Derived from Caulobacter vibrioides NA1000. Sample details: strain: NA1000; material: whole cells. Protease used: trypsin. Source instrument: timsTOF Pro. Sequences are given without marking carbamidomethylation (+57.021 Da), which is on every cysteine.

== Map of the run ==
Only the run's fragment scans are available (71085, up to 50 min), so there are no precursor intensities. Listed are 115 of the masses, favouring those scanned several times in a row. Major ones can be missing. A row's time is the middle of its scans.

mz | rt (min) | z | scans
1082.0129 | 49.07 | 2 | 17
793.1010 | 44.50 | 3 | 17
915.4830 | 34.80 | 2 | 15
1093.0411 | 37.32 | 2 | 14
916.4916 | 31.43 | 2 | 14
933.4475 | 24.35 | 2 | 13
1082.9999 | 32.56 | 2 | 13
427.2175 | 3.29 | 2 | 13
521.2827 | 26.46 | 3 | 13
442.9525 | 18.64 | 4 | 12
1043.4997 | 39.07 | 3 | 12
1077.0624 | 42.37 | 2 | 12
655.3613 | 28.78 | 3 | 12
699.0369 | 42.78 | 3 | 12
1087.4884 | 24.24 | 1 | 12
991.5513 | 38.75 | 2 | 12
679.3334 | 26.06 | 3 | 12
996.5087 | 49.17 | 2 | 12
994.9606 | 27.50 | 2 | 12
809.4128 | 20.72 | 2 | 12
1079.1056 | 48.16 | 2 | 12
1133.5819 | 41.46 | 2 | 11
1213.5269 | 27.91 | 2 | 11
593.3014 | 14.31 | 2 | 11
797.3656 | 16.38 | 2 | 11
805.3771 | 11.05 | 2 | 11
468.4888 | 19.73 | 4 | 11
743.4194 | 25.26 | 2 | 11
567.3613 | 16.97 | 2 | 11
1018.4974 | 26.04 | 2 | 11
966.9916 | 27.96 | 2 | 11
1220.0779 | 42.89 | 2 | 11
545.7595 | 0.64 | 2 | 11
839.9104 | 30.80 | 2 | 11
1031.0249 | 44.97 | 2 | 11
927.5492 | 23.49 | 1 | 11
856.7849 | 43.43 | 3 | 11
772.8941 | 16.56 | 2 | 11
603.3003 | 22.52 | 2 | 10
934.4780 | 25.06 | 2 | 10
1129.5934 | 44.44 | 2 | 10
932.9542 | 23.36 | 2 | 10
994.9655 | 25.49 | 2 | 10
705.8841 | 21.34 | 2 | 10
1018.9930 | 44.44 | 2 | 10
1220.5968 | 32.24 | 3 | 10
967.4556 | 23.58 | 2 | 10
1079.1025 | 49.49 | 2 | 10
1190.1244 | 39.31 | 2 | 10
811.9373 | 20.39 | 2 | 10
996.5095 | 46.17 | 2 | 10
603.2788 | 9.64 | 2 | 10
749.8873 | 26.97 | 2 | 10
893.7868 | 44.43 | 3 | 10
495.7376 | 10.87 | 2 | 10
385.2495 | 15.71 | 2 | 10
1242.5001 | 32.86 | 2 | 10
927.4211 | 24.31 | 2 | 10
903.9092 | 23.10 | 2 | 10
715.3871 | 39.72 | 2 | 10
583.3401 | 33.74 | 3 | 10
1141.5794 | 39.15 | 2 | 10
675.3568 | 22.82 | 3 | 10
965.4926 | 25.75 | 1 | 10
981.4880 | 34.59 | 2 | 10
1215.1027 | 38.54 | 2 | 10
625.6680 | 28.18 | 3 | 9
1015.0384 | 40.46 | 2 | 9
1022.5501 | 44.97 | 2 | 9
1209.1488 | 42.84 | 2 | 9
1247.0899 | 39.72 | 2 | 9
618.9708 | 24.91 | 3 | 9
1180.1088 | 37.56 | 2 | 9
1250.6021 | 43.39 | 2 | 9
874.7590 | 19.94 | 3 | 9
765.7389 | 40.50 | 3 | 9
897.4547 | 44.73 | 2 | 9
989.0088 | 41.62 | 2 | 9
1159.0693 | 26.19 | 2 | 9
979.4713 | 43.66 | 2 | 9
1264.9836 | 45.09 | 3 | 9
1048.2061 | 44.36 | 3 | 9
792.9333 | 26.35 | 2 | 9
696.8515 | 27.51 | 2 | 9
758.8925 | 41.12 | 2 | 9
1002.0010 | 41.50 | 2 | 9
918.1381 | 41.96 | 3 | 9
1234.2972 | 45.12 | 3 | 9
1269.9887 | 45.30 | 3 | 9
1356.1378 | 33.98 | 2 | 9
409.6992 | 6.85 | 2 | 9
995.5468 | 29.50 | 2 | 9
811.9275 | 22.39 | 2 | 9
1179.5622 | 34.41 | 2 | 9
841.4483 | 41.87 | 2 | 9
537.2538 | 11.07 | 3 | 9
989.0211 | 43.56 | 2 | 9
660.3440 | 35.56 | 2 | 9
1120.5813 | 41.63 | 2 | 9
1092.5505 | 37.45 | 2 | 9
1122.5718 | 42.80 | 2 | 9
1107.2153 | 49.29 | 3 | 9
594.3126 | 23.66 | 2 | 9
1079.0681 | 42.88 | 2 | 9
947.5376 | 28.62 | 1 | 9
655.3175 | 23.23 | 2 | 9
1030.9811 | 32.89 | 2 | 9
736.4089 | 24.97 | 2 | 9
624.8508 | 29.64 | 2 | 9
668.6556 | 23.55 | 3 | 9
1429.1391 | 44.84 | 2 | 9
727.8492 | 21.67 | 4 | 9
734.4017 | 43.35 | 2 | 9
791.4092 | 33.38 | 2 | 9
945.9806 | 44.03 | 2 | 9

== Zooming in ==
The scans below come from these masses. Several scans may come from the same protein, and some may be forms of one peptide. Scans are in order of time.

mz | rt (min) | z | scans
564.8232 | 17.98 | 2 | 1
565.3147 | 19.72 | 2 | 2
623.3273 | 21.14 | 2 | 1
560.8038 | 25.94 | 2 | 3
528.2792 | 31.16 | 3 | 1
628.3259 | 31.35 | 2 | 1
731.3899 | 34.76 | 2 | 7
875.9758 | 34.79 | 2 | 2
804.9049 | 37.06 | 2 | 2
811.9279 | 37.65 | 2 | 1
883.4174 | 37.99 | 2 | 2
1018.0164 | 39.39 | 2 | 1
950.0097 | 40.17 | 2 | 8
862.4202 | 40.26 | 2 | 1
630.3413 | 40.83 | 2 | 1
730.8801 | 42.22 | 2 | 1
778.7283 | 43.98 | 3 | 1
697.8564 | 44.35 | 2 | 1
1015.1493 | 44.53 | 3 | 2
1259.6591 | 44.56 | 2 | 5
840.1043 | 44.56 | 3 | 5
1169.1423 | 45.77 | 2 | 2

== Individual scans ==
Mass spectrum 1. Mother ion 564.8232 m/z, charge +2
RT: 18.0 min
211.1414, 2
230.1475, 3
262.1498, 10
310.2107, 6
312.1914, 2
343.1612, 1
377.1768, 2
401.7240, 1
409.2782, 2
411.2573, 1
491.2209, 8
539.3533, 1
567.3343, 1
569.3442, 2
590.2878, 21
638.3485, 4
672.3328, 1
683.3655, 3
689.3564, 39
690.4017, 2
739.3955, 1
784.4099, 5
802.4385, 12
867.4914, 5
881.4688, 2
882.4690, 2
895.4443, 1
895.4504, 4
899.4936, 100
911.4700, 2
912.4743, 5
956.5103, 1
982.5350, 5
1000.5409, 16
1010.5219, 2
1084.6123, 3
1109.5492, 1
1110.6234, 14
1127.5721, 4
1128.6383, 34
ID: KTPIVVNDSR (99%)
Source protein: Multifunctional fatty acid oxidation complex subunit alpha FadJ (CCNA_00074, A0A0H3C4F3)
Annotated peaks: 211.14 -> int. PI; 230.15 -> b2; 262.15 -> y2; 310.21 -> int. PIV; 312.19 -> int. TPI; 377.18 -> y3; 401.72 -> y7 2+; 409.28 -> int. PIVV; 411.26 -> int. TPIV; 491.22 -> y4; 539.35 -> b5; 590.29 -> y5; 638.35 -> int. PIVVND; 672.33 -> y6-NH3; 689.36 -> y6; 802.44 -> y7; 867.49 -> b8; 882.47 -> y8-NH3; 899.49 -> y8; 982.54 -> y9-H2O; 1000.54 -> y9; 1128.64 -> parent

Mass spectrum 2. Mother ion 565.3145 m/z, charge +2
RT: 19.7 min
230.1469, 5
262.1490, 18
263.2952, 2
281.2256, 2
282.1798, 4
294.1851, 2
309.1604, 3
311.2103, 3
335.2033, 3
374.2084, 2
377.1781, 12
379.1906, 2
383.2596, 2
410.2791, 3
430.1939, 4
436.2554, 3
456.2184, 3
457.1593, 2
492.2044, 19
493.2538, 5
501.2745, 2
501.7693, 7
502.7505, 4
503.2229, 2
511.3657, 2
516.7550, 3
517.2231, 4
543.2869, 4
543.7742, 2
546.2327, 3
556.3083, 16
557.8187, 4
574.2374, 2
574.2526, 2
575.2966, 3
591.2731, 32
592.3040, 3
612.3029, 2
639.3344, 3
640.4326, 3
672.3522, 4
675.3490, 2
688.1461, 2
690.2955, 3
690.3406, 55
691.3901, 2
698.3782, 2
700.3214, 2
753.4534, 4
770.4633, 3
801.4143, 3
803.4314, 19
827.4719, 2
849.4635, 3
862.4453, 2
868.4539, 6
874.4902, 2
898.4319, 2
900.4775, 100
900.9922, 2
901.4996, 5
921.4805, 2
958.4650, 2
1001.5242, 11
Compared with scan 1, the neutral mass is about 0.98 Da heavier. The peaks in common include that scan's b2, y2 and y3. Moved by the same mass: that scan's y4 to 492.20, y5 to 591.27, y6 to 690.34, y7 to 803.43, y8 to 900.48.
ID: KTPIVVN[Deamidated]DSR (99%)
Source protein: Multifunctional fatty acid oxidation complex subunit alpha FadJ (CCNA_00074, A0A0H3C4F3)
Annotated peaks: 230.15 -> b2; 262.15 -> y2; 377.18 -> y3; 492.20 -> y4; 556.31 -> parent-H2O 2+; 591.27 -> y5; 639.33 -> int. PIVVN[Deamidated]D; 690.34 -> y6; 753.45 -> b7; 803.43 -> y7; 900.48 -> y8; 1001.52 -> y9

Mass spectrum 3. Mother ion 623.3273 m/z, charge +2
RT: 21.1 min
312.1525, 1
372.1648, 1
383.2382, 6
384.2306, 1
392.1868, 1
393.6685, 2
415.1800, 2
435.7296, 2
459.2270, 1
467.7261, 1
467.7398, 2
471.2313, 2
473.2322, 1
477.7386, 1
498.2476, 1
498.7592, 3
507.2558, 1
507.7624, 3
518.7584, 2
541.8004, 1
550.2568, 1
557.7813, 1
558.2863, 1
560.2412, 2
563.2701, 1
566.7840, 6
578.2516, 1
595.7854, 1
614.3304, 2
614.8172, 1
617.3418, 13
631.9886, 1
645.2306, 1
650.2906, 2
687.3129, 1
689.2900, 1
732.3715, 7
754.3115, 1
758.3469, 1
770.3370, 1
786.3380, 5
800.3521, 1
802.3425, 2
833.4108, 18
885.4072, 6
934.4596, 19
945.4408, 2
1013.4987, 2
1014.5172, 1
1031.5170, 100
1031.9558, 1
ID: ITPTTDYAHVK (99%)
Source protein: Multifunctional fatty acid oxidation complex subunit alpha FadJ (CCNA_00074, A0A0H3C4F3)
Annotated peaks: 372.16 -> int. YAH; 383.24 -> y3; 415.18 -> int. PTTD; 459.23 -> y8-NH3 2+; 467.74 -> y8 2+; 471.23 -> int. YAHV; 507.26 -> y9-H2O 2+; 557.78 -> y10-H2O 2+; 566.78 -> y10 2+; 614.33 -> parent-H2O 2+; 614.82 -> parent-NH3 2+; 617.34 -> y5; 732.37 -> y6; 833.41 -> y7; 934.46 -> y8; 1013.50 -> y9-H2O; 1031.52 -> y9

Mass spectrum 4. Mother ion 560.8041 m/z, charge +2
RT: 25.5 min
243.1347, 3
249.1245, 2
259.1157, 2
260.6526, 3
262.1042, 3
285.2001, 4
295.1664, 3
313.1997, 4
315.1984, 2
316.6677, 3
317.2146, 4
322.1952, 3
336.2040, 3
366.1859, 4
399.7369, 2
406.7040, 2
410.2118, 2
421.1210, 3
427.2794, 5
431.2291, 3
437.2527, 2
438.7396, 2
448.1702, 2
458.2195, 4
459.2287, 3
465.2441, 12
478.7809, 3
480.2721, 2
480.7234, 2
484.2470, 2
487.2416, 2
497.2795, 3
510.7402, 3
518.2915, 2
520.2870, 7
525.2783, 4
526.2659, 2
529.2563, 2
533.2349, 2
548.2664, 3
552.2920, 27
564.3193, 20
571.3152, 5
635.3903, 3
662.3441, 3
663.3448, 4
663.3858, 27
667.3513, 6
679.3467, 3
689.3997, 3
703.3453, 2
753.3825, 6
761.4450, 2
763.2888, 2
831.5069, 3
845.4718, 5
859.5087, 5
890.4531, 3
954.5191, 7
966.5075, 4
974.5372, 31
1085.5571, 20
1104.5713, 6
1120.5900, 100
ID: VVHEVVPVDQ (99%)
Source protein: Multifunctional fatty acid oxidation complex subunit alpha FadJ (CCNA_00074, A0A0H3C4F3)
Annotated peaks: 262.10 -> y2; 336.20 -> b3; 437.25 -> a4; 458.22 -> y4; 465.24 -> b4; 552.29 -> parent-NH3 2+; 564.32 -> b5; 635.39 -> a6; 663.39 -> b6; 831.51 -> a8; 859.51 -> b8; 974.54 -> b9

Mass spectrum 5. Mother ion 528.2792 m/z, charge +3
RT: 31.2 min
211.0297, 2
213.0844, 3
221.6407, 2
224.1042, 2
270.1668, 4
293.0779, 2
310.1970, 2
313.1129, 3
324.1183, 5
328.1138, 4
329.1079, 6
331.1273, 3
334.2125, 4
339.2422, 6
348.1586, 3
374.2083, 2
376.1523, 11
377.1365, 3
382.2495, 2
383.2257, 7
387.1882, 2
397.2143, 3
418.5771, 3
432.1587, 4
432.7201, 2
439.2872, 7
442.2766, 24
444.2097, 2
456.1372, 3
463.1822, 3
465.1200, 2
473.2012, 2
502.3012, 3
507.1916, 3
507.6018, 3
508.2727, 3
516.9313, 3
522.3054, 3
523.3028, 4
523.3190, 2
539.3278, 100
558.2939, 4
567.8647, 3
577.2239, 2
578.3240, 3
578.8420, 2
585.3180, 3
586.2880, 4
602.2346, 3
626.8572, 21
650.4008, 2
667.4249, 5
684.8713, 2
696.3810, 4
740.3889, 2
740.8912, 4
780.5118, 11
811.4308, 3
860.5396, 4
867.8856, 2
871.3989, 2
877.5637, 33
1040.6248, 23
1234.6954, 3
ID: NTDPDYPLKPPIGR (99%)
Source protein: Glutamine synthetase (glnA2, A0A0H3CCS6)
Annotated peaks: 221.64 -> y4 2+; 270.17 -> y5 2+; 313.11 -> b3-H2O; 328.11 -> int. DPD; 331.13 -> b3; 334.21 -> y6 2+; 374.21 -> int. YPL; 376.15 -> int. PDY; 382.25 -> y7-NH3 2+; 439.29 -> y8 2+; 442.28 -> y4; 473.20 -> int. PDYP; 502.30 -> int. YPLK; 522.31 -> y5-NH3; 539.33 -> y5; 578.32 -> y10 2+; 586.29 -> int. PDYPL; 626.86 -> y11 2+; 650.40 -> y6-NH3; 667.42 -> y6; 780.51 -> y7; 860.54 -> y8-NH3; 877.56 -> y8; 1040.62 -> y9; 1234.70 -> y11-H2O

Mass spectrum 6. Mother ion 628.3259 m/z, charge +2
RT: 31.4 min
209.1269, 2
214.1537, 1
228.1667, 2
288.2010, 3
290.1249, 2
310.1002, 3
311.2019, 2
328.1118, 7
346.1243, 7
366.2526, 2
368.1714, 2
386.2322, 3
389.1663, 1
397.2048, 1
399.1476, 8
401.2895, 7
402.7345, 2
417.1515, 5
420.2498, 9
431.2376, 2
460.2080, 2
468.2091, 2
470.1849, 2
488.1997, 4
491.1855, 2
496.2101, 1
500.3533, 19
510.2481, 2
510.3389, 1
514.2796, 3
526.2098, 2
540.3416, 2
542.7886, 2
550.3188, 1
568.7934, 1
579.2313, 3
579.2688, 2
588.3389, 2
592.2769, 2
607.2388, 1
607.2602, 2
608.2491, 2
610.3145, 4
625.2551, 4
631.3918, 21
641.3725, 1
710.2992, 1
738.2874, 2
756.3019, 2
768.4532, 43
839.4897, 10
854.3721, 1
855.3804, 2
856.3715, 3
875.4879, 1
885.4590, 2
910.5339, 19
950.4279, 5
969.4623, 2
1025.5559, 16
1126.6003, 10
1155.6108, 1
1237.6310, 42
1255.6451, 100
ID: ETDAAHMVLLR (99%)
Source protein: EamA domain-containing protein (CCNA_03784, A0A0H3CCJ2)
Annotated peaks: 288.20 -> y2; 328.11 -> b3-H2O; 346.12 -> b3; 399.15 -> b4-H2O; 401.29 -> y3; 420.25 -> y7 2+; 470.18 -> b5-H2O; 488.20 -> b5; 500.35 -> y4; 607.24 -> b6-H2O; 625.26 -> b6; 631.39 -> y5; 738.29 -> b7-H2O; 756.30 -> b7; 768.45 -> y6; 839.49 -> y7; 855.38 -> b8; 910.53 -> y8; 950.43 -> b9-H2O; 1025.56 -> y9; 1126.60 -> y10; 1255.65 -> parent

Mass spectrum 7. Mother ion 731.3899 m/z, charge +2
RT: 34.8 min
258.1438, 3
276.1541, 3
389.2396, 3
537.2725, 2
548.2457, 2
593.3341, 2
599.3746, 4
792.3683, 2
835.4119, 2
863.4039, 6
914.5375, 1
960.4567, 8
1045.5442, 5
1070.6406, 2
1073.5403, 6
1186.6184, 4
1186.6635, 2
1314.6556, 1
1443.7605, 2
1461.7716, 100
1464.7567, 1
ID: FEDRPFAPIIEK (99%)
Source protein: Multifunctional fatty acid oxidation complex subunit alpha FadJ (CCNA_00074, A0A0H3C4F3)
Annotated peaks: 258.14 -> y2-H2O; 276.15 -> y2; 389.24 -> y3; 537.27 -> b9 2+; 548.25 -> b4; 593.33 -> y10 2+; 599.37 -> y5; 792.37 -> b6; 835.41 -> a7; 863.40 -> b7; 914.54 -> y8; 960.46 -> b8; 1045.54 -> a9; 1070.64 -> y9; 1073.54 -> b9; 1186.62 -> b10; 1461.77 -> parent

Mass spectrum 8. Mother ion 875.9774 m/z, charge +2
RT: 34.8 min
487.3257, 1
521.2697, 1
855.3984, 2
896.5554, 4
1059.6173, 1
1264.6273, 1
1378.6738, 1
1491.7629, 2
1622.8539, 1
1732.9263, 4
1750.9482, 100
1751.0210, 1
ID: KQTYGNYPAQLNILK (90%)
Source protein: Multifunctional fatty acid oxidation complex subunit alpha FadJ (CCNA_00074, A0A0H3C4F3)
Annotated peaks: 487.33 -> y4; 521.27 -> b4; 855.40 -> b7; 896.56 -> y8; 1059.62 -> y9; 1264.63 -> b11; 1378.67 -> b12; 1491.76 -> b13; 1622.85 -> y14; 1750.95 -> parent

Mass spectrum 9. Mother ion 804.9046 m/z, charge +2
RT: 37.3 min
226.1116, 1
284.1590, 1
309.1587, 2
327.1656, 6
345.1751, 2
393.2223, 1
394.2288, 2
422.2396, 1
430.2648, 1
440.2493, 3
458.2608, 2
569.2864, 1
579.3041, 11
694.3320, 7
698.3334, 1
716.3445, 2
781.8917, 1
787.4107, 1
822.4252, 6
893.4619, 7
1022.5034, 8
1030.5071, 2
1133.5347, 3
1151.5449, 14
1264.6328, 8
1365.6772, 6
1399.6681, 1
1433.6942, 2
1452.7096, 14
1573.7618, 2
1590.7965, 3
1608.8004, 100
ID: GVSTIEEAKDWFAR (99%)
Source protein: Glutamine synthetase (glnA2, A0A0H3CCS6)
Annotated peaks: 327.17 -> b4-H2O; 345.18 -> b4; 393.22 -> y3; 430.26 -> a5; 440.25 -> b5-H2O; 458.26 -> b5; 569.29 -> b6-H2O; 579.30 -> y4; 694.33 -> y5; 698.33 -> b7-H2O; 716.34 -> b7; 822.43 -> y6; 893.46 -> y7; 1022.50 -> y8; 1030.51 -> b10; 1133.53 -> y9-H2O; 1151.54 -> y9; 1264.63 -> y10; 1365.68 -> y11; 1452.71 -> y12; 1608.80 -> parent

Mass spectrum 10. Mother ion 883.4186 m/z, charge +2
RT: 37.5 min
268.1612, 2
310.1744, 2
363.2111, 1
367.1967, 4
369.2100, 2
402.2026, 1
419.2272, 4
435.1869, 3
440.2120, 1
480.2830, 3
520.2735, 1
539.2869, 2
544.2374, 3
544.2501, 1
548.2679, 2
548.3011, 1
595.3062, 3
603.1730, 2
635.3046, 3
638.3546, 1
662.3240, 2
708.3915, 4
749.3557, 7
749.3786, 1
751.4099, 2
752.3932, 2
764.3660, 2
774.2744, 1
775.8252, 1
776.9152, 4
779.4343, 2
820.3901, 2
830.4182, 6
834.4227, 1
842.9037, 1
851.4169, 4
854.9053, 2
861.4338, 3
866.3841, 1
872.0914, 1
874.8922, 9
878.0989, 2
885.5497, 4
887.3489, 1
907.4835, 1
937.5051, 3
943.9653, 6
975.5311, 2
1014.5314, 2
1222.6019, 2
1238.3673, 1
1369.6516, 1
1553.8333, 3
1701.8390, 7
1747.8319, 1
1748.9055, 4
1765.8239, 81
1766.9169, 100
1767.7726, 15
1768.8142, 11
ID: GPLEM[Oxidation]NDDVALDLGYK (90%)
Source protein: Multifunctional fatty acid oxidation complex subunit alpha FadJ (CCNA_00074, A0A0H3C4F3)
Annotated peaks: 268.16 -> b3; 310.17 -> y2; 367.20 -> y3; 480.28 -> y4; 544.24 -> b5; 595.31 -> y5; 708.39 -> y6; 779.43 -> y7; 851.42 -> parent-CH4SO 2+; 854.91 -> y15 2+; 874.89 -> parent-NH3 2+; 975.53 -> y9-H2O; 1222.60 -> y11; 1369.65 -> y12; 1765.82 -> parent

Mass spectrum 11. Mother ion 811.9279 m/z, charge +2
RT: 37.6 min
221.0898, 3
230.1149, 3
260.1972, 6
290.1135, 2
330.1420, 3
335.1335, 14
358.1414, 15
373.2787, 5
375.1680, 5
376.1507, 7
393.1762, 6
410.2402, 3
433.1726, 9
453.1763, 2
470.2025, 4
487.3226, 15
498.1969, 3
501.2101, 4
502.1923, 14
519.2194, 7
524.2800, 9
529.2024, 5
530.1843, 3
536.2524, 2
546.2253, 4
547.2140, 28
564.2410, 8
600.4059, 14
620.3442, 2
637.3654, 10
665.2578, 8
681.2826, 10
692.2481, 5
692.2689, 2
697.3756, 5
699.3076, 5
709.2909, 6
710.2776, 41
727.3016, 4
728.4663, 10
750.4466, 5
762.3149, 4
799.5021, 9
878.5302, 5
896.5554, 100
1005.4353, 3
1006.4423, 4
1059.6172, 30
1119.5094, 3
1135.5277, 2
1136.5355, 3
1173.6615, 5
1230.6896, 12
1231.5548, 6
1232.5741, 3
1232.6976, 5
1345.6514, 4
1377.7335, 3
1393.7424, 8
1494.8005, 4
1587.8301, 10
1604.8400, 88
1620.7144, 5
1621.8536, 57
Compared with scan 8, this peptide measures about 128.10 Da lighter. Recurring here: that scan's y4, y8 and y9. Moved by the same mass: scan 8's b4 to 393.18 (b3 here), b7 to 727.30 (b6 here), b11 to 1136.54 (b10 here).
ID: QTYGNYPAQLNILK (99%)
Source protein: Multifunctional fatty acid oxidation complex subunit alpha FadJ (CCNA_00074, A0A0H3C4F3)
Annotated peaks: 221.09 -> int. YG; 230.11 -> b2; 260.20 -> y2; 335.13 -> int. YGN; 373.28 -> y3; 375.17 -> b3-H2O; 376.15 -> b3-NH3; 393.18 -> b3; 410.24 -> int. PAQL; 433.17 -> b4-NH3; 487.32 -> y4; 498.20 -> int. YGNY; 524.28 -> int. PAQLN; 546.23 -> b5-H2O; 547.21 -> b5-NH3; 564.24 -> b5; 600.41 -> y5; 637.37 -> int. PAQLNI; 697.38 -> y12 2+; 699.31 -> a6; 709.29 -> b6-H2O; 710.28 -> b6-NH3; 727.30 -> b6; 728.47 -> y6; 799.50 -> y7; 896.56 -> y8; 1005.44 -> b9-H2O; 1006.44 -> b9-H2O isotope; 1059.62 -> y9; 1119.51 -> b10-NH3; 1136.54 -> b10; 1173.66 -> y10; 1230.69 -> y11; 1232.57 -> b11-H2O; 1345.65 -> b12-H2O; 1393.74 -> y12; 1494.80 -> y13

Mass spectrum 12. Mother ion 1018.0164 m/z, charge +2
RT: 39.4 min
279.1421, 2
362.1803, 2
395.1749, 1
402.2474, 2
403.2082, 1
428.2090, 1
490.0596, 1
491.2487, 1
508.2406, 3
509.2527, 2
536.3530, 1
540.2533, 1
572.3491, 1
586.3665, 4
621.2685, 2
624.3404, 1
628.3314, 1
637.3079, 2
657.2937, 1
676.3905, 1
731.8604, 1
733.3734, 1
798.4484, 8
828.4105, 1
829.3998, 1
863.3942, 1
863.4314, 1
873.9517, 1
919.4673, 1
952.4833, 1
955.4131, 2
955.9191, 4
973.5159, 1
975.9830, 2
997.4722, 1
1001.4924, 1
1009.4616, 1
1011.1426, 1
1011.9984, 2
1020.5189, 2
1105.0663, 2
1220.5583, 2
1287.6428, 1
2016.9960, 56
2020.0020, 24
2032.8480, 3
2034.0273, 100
ID: QHIEEIECVVPDLAGVAR (60%)
Source protein: Glutamine synthetase (glnA2, A0A0H3CCS6), if the peptide is right
Annotated peaks: 362.18 -> b3-NH3; 402.25 -> y4; 586.37 -> y6; 798.45 -> y8; 1220.56 -> b10-NH3

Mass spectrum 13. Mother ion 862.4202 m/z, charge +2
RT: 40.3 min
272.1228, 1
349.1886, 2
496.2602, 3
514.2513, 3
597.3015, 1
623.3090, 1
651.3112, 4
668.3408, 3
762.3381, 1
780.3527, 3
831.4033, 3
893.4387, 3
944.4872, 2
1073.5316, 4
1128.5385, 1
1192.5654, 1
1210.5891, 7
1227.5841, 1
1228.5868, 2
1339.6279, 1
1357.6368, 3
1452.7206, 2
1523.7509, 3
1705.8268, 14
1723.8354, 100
ID: EAALEHEIYATFMAK (99%)
Source protein: Glutamine synthetase (glnA2, A0A0H3CCS6)
Annotated peaks: 272.12 -> b3; 349.19 -> y3; 496.26 -> y4; 514.25 -> b5; 597.30 -> y5; 623.31 -> a6; 651.31 -> b6; 668.34 -> y6; 762.34 -> b7-H2O; 780.35 -> b7; 831.40 -> y7; 893.44 -> b8; 944.49 -> y8; 1073.53 -> y9; 1192.57 -> y10-H2O; 1210.59 -> y10; 1228.59 -> b11; 1339.63 -> y11; 1357.64 -> b12-H2O; 1452.72 -> y12; 1523.75 -> y13; 1723.84 -> parent

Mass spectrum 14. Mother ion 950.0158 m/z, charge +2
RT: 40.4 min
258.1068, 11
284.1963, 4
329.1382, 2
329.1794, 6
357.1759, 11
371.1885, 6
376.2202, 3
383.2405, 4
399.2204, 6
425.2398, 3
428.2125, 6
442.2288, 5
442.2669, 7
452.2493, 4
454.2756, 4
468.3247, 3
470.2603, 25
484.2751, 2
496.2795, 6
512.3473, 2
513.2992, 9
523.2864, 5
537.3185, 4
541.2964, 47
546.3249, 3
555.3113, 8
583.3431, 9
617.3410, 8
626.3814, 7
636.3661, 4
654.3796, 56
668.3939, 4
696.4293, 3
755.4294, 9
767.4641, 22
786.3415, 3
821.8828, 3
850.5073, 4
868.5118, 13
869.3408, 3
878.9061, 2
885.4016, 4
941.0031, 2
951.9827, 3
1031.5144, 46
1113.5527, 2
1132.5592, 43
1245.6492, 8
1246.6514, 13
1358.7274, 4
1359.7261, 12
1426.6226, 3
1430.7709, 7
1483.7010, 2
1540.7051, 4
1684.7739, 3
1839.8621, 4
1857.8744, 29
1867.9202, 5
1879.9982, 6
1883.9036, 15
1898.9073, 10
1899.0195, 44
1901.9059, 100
Compared with scan 3, this peptide measures about 653.38 Da heavier. The peaks in common include scan 3's y3, y5 and y9.
ID: ADAVLALITPTTDYAHVK (99%)
Source protein: Multifunctional fatty acid oxidation complex subunit alpha FadJ (CCNA_00074, A0A0H3C4F3)
Annotated peaks: 258.11 -> b3; 284.20 -> int. AVL; 329.18 -> a4; 357.18 -> b4; 383.24 -> y3; 399.22 -> int. DAVL; 442.27 -> a5; 452.25 -> b5-H2O; 454.28 -> y4; 470.26 -> b5; 513.30 -> a6; 523.29 -> b6-H2O; 541.30 -> b6; 617.34 -> y5; 626.38 -> a7; 636.37 -> b7-H2O; 654.38 -> b7; 767.46 -> b8; 850.51 -> b9-H2O; 868.51 -> b9; 941.00 -> parent-H2O 2+; 1031.51 -> y9; 1132.56 -> y10; 1245.65 -> y11; 1358.73 -> y12; 1899.02 -> parent

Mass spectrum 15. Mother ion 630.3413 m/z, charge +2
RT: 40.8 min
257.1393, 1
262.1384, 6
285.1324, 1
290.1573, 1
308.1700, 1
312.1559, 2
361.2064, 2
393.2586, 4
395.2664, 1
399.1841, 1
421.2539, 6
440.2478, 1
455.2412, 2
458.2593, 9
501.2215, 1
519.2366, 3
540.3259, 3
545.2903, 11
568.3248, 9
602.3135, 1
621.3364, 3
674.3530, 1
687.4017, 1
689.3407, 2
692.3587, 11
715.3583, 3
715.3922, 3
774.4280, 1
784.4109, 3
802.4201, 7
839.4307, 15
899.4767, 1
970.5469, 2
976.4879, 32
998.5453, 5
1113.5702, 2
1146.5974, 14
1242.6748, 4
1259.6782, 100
ID: IGIHFFSPVDK (99%)
Source protein: Multifunctional fatty acid oxidation complex subunit alpha FadJ (CCNA_00074, A0A0H3C4F3)
Annotated peaks: 257.14 -> int. HF-CO; 262.14 -> y2; 285.13 -> int. HF; 308.17 -> int. GIH; 312.16 -> int. PVD; 361.21 -> y3; 393.26 -> a4; 399.18 -> int. SPVD; 421.25 -> b4; 440.25 -> y4-H2O; 455.24 -> int. GIHF; 458.26 -> y4; 519.24 -> int. HFFS; 540.33 -> a5; 545.29 -> y5; 568.32 -> b5; 621.34 -> parent-H2O 2+; 674.35 -> y6-H2O; 692.36 -> y6; 715.39 -> b6; 774.43 -> a7; 784.41 -> b7-H2O; 802.42 -> b7; 839.43 -> y7; 899.48 -> b8; 970.55 -> a9; 976.49 -> y8; 998.55 -> b9; 1113.57 -> b10; 1146.60 -> y10; 1259.68 -> parent

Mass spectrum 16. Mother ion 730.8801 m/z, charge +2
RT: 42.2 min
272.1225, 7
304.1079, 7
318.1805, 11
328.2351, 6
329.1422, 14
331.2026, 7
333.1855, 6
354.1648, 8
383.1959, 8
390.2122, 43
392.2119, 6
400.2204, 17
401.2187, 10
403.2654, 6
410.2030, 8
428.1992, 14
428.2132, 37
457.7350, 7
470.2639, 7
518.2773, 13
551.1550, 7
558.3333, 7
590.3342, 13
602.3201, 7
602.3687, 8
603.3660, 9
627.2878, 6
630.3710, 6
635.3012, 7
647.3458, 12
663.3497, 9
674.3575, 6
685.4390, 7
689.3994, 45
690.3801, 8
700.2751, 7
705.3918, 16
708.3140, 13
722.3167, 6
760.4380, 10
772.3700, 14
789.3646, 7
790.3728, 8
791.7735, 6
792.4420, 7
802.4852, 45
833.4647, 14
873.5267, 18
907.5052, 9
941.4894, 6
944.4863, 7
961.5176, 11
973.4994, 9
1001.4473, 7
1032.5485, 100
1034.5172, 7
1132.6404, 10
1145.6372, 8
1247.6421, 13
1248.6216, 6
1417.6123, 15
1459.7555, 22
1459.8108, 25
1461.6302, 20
ID: GGVDVCAISLVGWK (99%)
Source protein: Uncharacterized protein (CCNA_03082, A0A0H3CDW3)
Annotated peaks: 272.12 -> int. GVD; 329.14 -> b4; 333.19 -> y2; 390.21 -> y3; 400.22 -> a5; 410.20 -> b5-H2O; 428.21 -> b5; 602.37 -> y5; 689.40 -> y6; 772.37 -> b8; 802.49 -> y7; 873.53 -> y8; 1132.64 -> y10; 1247.64 -> y11

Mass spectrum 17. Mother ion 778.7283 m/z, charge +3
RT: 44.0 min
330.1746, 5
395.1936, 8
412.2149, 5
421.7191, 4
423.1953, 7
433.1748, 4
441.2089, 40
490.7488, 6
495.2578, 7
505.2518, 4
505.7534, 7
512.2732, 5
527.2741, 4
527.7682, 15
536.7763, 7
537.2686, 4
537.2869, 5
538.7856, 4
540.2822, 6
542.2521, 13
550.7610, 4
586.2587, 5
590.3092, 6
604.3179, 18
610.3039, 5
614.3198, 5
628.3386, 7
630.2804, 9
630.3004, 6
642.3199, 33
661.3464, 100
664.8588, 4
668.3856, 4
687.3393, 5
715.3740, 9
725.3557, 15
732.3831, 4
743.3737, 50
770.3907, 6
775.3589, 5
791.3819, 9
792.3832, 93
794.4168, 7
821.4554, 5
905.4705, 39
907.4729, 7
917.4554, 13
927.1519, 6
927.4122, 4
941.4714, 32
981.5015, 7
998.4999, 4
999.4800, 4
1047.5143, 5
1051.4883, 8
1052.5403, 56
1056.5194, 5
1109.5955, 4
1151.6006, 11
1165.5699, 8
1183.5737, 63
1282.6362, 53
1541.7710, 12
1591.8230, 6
ID: LPGGGPYTPTGGQVFIMGNAMLR (90%)
Source protein: Multifunctional fatty acid oxidation complex subunit alpha FadJ (CCNA_00074, A0A0H3C4F3)
Annotated peaks: 441.21 -> int. PTGGQ; 604.32 -> y5; 642.32 -> b7; 661.35 -> y6; 715.37 -> a8; 725.36 -> b8-H2O; 743.37 -> b8; 775.36 -> y7-NH3; 792.38 -> y7; 905.47 -> y8; 941.47 -> b10; 998.50 -> b11; 1052.54 -> y9; 1151.60 -> y10; 1165.57 -> b13-H2O; 1183.57 -> b13; 1282.64 -> b14; 1591.82 -> y15

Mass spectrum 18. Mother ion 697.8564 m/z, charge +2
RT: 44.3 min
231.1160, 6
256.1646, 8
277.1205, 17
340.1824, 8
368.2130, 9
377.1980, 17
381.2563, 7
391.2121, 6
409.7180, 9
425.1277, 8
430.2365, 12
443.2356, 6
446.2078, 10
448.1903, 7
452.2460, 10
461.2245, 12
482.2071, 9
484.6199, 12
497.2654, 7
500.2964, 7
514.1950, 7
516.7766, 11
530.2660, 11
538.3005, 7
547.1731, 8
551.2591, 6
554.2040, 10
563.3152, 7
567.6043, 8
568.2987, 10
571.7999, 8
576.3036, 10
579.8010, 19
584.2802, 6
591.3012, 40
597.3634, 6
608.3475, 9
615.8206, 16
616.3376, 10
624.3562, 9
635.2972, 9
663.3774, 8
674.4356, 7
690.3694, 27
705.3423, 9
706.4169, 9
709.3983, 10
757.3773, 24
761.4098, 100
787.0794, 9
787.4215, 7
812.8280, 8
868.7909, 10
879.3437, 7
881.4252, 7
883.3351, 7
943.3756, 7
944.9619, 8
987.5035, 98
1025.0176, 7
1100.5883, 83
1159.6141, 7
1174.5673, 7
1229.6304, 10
ID: GWHPIVAPEIEF (99%)
Source protein: Glutamine synthetase (glnA2, A0A0H3CCS6)
Annotated peaks: 277.12 -> y2-H2O; 576.30 -> y10 2+; 591.30 -> b5; 690.37 -> b6; 705.34 -> y6; 761.41 -> b7; 987.50 -> b9; 1100.59 -> b10; 1229.63 -> b11

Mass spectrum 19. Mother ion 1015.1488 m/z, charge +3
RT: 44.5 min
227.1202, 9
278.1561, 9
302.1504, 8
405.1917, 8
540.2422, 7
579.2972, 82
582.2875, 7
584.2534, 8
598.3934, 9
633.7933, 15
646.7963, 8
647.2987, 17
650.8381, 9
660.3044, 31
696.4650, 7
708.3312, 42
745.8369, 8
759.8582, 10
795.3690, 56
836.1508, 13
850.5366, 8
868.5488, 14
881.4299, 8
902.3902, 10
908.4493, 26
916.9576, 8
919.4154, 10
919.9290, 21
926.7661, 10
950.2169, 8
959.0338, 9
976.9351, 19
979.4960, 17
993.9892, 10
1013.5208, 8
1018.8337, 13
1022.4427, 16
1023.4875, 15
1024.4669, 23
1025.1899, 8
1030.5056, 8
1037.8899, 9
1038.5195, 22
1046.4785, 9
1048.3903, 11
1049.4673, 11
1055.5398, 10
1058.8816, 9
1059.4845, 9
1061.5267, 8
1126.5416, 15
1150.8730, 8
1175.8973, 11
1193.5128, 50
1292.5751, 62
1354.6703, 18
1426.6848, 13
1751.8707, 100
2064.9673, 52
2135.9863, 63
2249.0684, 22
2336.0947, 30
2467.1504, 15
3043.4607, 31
ID: LAYHCDYVGGGVPAGTAFDLALSEPGFMK (90%)
Source protein: Uncharacterized protein (CCNA_03082, A0A0H3CDW3)
Annotated peaks: 278.16 -> y2; 302.15 -> int. PGF; 540.24 -> b9 2+; 579.30 -> y5; 646.80 -> b12 2+; 708.33 -> y6; 795.37 -> y7; 908.45 -> y8; 916.96 -> y18-H2O 2+; 979.50 -> y9; 1022.44 -> b8; 1059.48 -> b21-H2O 2+; 1193.51 -> b11; 1292.58 -> b12; 1354.67 -> y12; 1751.87 -> y17; 2064.97 -> b20; 2135.99 -> b21; 2249.07 -> b22; 2336.09 -> b23

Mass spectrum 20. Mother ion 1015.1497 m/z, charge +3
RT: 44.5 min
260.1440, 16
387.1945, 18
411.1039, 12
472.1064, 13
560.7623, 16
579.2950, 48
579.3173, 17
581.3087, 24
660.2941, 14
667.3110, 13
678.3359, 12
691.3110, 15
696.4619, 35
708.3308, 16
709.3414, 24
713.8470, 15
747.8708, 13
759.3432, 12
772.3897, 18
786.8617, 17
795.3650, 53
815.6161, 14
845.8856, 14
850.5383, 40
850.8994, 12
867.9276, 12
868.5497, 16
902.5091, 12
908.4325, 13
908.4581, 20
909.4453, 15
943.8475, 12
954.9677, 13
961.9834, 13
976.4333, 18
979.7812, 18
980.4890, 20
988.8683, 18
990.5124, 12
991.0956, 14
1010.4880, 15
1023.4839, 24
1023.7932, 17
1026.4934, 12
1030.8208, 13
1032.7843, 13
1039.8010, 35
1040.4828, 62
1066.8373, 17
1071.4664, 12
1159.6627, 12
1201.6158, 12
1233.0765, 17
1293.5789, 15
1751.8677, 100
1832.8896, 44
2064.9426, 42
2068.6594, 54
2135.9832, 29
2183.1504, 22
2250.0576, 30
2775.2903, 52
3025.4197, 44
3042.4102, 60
The same precursor as scan 19 and at about the same time. Shared peaks include that scan's b20, b21, y5, y6, y7, y8 and y17.
ID: LAYHCDYVGGGVPAGTAFDLALSEPGFMK (90%)
Source protein: Uncharacterized protein (CCNA_03082, A0A0H3CDW3)
Annotated peaks: 260.14 -> y2-H2O; 579.30 -> y5; 691.31 -> y6-NH3; 708.33 -> y6; 759.34 -> b15 2+; 795.37 -> y7; 867.93 -> y17-NH3 2+; 908.46 -> y8; 976.43 -> b19 2+; 1233.08 -> b24 2+; 1751.87 -> y17; 2064.94 -> b20; 2135.98 -> b21

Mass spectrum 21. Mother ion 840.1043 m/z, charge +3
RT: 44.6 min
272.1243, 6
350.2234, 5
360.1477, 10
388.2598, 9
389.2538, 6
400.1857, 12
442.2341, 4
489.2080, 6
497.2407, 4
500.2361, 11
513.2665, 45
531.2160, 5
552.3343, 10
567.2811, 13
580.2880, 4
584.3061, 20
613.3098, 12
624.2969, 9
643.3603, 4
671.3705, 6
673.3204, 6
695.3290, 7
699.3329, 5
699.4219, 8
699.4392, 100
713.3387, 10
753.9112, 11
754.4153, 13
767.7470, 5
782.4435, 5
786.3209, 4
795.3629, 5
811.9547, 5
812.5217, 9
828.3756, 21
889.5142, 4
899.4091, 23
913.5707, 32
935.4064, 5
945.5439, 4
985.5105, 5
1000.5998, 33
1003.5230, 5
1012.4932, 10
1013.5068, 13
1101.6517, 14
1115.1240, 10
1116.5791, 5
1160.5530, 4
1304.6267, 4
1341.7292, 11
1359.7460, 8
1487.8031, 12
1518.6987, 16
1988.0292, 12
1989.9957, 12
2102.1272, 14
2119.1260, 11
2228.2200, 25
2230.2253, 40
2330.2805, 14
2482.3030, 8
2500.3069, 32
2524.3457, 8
ID: AEAQLAEDAIFGSNTSTLPITGLAK (99%)
Source protein: Multifunctional fatty acid oxidation complex subunit alpha FadJ (CCNA_00074, A0A0H3C4F3)
Annotated peaks: 272.12 -> b3; 350.22 -> y7 2+; 388.26 -> y4; 400.19 -> b4; 513.27 -> b5; 567.28 -> b6-NH3; 584.31 -> b6; 671.37 -> y14-H2O 2+; 695.33 -> b7-H2O; 699.44 -> y7; 713.34 -> b7; 753.91 -> y15 2+; 754.42 -> y15 2+ isotope; 812.52 -> y8; 828.38 -> b8; 899.41 -> b9; 913.57 -> y9; 1000.60 -> y10; 1003.52 -> y20 2+; 1012.49 -> b10; 1101.65 -> y11; 1341.73 -> y14-H2O; 1359.75 -> y14; 1518.70 -> b15; 1988.03 -> y20-H2O; 2119.13 -> y21

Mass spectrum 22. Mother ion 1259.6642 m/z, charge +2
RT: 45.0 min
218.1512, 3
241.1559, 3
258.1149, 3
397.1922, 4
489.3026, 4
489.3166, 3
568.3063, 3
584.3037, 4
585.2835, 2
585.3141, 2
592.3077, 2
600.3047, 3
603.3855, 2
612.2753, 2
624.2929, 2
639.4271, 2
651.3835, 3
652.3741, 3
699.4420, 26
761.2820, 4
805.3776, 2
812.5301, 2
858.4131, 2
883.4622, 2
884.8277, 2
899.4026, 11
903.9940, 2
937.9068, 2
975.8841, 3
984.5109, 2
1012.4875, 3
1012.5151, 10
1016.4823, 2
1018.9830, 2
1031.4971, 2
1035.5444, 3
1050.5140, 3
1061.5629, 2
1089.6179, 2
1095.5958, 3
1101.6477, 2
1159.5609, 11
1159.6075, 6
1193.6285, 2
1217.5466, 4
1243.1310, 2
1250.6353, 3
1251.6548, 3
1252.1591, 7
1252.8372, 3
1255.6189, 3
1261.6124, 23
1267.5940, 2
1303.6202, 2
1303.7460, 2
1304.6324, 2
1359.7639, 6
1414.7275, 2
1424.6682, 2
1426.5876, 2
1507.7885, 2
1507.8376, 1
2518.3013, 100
The same neutral mass as scan 21, in a different charge state and at about the same time. Recurring here: that scan's b6, b9, b10, y7, y8, y11 and y14.
ID: AEAQLAEDAIFGSNTSTLPITGLAK (90%)
Source protein: Multifunctional fatty acid oxidation complex subunit alpha FadJ (CCNA_00074, A0A0H3C4F3)
Annotated peaks: 218.15 -> y2; 489.30 -> y5; 584.30 -> b6; 699.44 -> y7; 812.53 -> y8; 899.40 -> b9; 1012.49 -> b10; 1101.65 -> y11; 1159.56 -> b11; 1159.61 -> y23 2+; 1250.64 -> parent-H2O 2+; 1303.62 -> b13; 1304.63 -> b13 isotope; 1359.76 -> y14; 2518.30 -> parent

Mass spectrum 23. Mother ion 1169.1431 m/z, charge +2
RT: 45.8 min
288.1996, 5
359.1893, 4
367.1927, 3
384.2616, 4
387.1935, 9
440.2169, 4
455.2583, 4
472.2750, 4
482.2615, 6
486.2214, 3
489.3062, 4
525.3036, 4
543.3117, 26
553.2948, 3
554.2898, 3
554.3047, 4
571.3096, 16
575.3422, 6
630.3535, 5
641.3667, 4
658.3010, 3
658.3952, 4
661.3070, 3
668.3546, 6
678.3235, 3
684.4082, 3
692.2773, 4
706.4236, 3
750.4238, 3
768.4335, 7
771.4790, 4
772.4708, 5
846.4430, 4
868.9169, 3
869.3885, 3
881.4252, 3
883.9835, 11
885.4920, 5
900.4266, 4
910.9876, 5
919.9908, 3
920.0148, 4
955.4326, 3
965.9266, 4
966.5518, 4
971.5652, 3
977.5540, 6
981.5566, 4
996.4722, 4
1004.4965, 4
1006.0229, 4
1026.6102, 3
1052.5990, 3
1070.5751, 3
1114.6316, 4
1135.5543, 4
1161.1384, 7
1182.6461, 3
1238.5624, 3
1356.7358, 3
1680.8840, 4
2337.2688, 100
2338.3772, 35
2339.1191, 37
ID: GLSELAPVTIAEADQALIQEIR (90%)
Source protein: Multifunctional fatty acid oxidation complex subunit alpha FadJ (CCNA_00074, A0A0H3C4F3)
Annotated peaks: 288.20 -> y2; 387.19 -> b4; 482.26 -> b5-H2O; 543.31 -> a6; 553.29 -> b6-H2O; 571.31 -> b6; 641.37 -> y5-NH3; 658.40 -> y5; 668.35 -> b7; 771.48 -> y6; 883.98 -> y16 2+; 910.99 -> y17-NH3 2+; 981.56 -> b10; 1052.60 -> b11; 1356.74 -> y12; 2337.27 -> parent

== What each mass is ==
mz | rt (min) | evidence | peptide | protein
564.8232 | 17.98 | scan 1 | KTPIVVNDSR | Multifunctional fatty acid oxidation complex subunit alpha FadJ (A0A0H3C4F3)
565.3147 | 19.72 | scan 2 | KTPIVVN[Deamidated]DSR | Multifunctional fatty acid oxidation complex subunit alpha FadJ (A0A0H3C4F3)
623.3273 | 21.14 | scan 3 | ITPTTDYAHVK | Multifunctional fatty acid oxidation complex subunit alpha FadJ (A0A0H3C4F3)
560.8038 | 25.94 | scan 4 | VVHEVVPVDQ | Multifunctional fatty acid oxidation complex subunit alpha FadJ (A0A0H3C4F3)
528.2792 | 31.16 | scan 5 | NTDPDYPLKPPIGR | glnA2
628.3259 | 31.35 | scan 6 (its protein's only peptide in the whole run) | ETDAAHMVLLR | EamA domain-containing protein (A0A0H3CCJ2) (rests on one peptide)
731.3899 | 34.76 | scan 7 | FEDRPFAPIIEK | Multifunctional fatty acid oxidation complex subunit alpha FadJ (A0A0H3C4F3)
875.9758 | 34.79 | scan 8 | KQTYGNYPAQLNILK | Multifunctional fatty acid oxidation complex subunit alpha FadJ (A0A0H3C4F3)
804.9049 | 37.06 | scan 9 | GVSTIEEAKDWFAR | glnA2
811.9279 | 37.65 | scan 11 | QTYGNYPAQLNILK | Multifunctional fatty acid oxidation complex subunit alpha FadJ (A0A0H3C4F3)
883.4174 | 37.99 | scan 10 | GPLEM[Oxidation]NDDVALDLGYK | Multifunctional fatty acid oxidation complex subunit alpha FadJ (A0A0H3C4F3)
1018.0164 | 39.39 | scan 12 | QHIEEIECVVPDLAGVAR (uncertain) | glnA2, if the peptide is right
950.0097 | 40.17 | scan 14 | ADAVLALITPTTDYAHVK | Multifunctional fatty acid oxidation complex subunit alpha FadJ (A0A0H3C4F3)
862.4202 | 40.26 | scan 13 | EAALEHEIYATFMAK | glnA2
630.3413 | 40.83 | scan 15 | IGIHFFSPVDK | Multifunctional fatty acid oxidation complex subunit alpha FadJ (A0A0H3C4F3)
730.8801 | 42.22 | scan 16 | GGVDVCAISLVGWK | Uncharacterized protein (A0A0H3CDW3)
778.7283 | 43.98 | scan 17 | LPGGGPYTPTGGQVFIMGNAMLR | Multifunctional fatty acid oxidation complex subunit alpha FadJ (A0A0H3C4F3)
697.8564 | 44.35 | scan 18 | GWHPIVAPEIEF | glnA2
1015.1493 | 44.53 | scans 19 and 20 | LAYHCDYVGGGVPAGTAFDLALSEPGFMK | Uncharacterized protein (A0A0H3CDW3)
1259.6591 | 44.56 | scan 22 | AEAQLAEDAIFGSNTSTLPITGLAK | Multifunctional fatty acid oxidation complex subunit alpha FadJ (A0A0H3C4F3)
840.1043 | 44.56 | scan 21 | AEAQLAEDAIFGSNTSTLPITGLAK | Multifunctional fatty acid oxidation complex subunit alpha FadJ (A0A0H3C4F3)
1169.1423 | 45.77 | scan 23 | GLSELAPVTIAEADQALIQEIR | Multifunctional fatty acid oxidation complex subunit alpha FadJ (A0A0H3C4F3)

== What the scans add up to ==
- Scans 1, 2, 3, 4, 7, 8, 10, 11, 14, 15, 17, 21, 22 and 23: 12 peptides of Multifunctional fatty acid oxidation complex subunit alpha FadJ (CCNA_00074, A0A0H3C4F3). These scans cover residues 192-201, 227-264, 384-401, 424-448, 457-467, 496-505, 545-560, 573-584 and 614-635 of its 733 residues.
- Scans 5, 9, 13 and 18: 4 peptides of Glutamine synthetase (glnA2, A0A0H3CCS6). These scans cover residues 17-30, 147-158, 164-177 and 251-265 of its 465 residues. Scan 12 may belong here too.
- Scans 16, 19 and 20: 2 peptides of Uncharacterized protein (CCNA_03082, A0A0H3CDW3). These scans cover residues 134-162 and 205-218 of its 250 residues.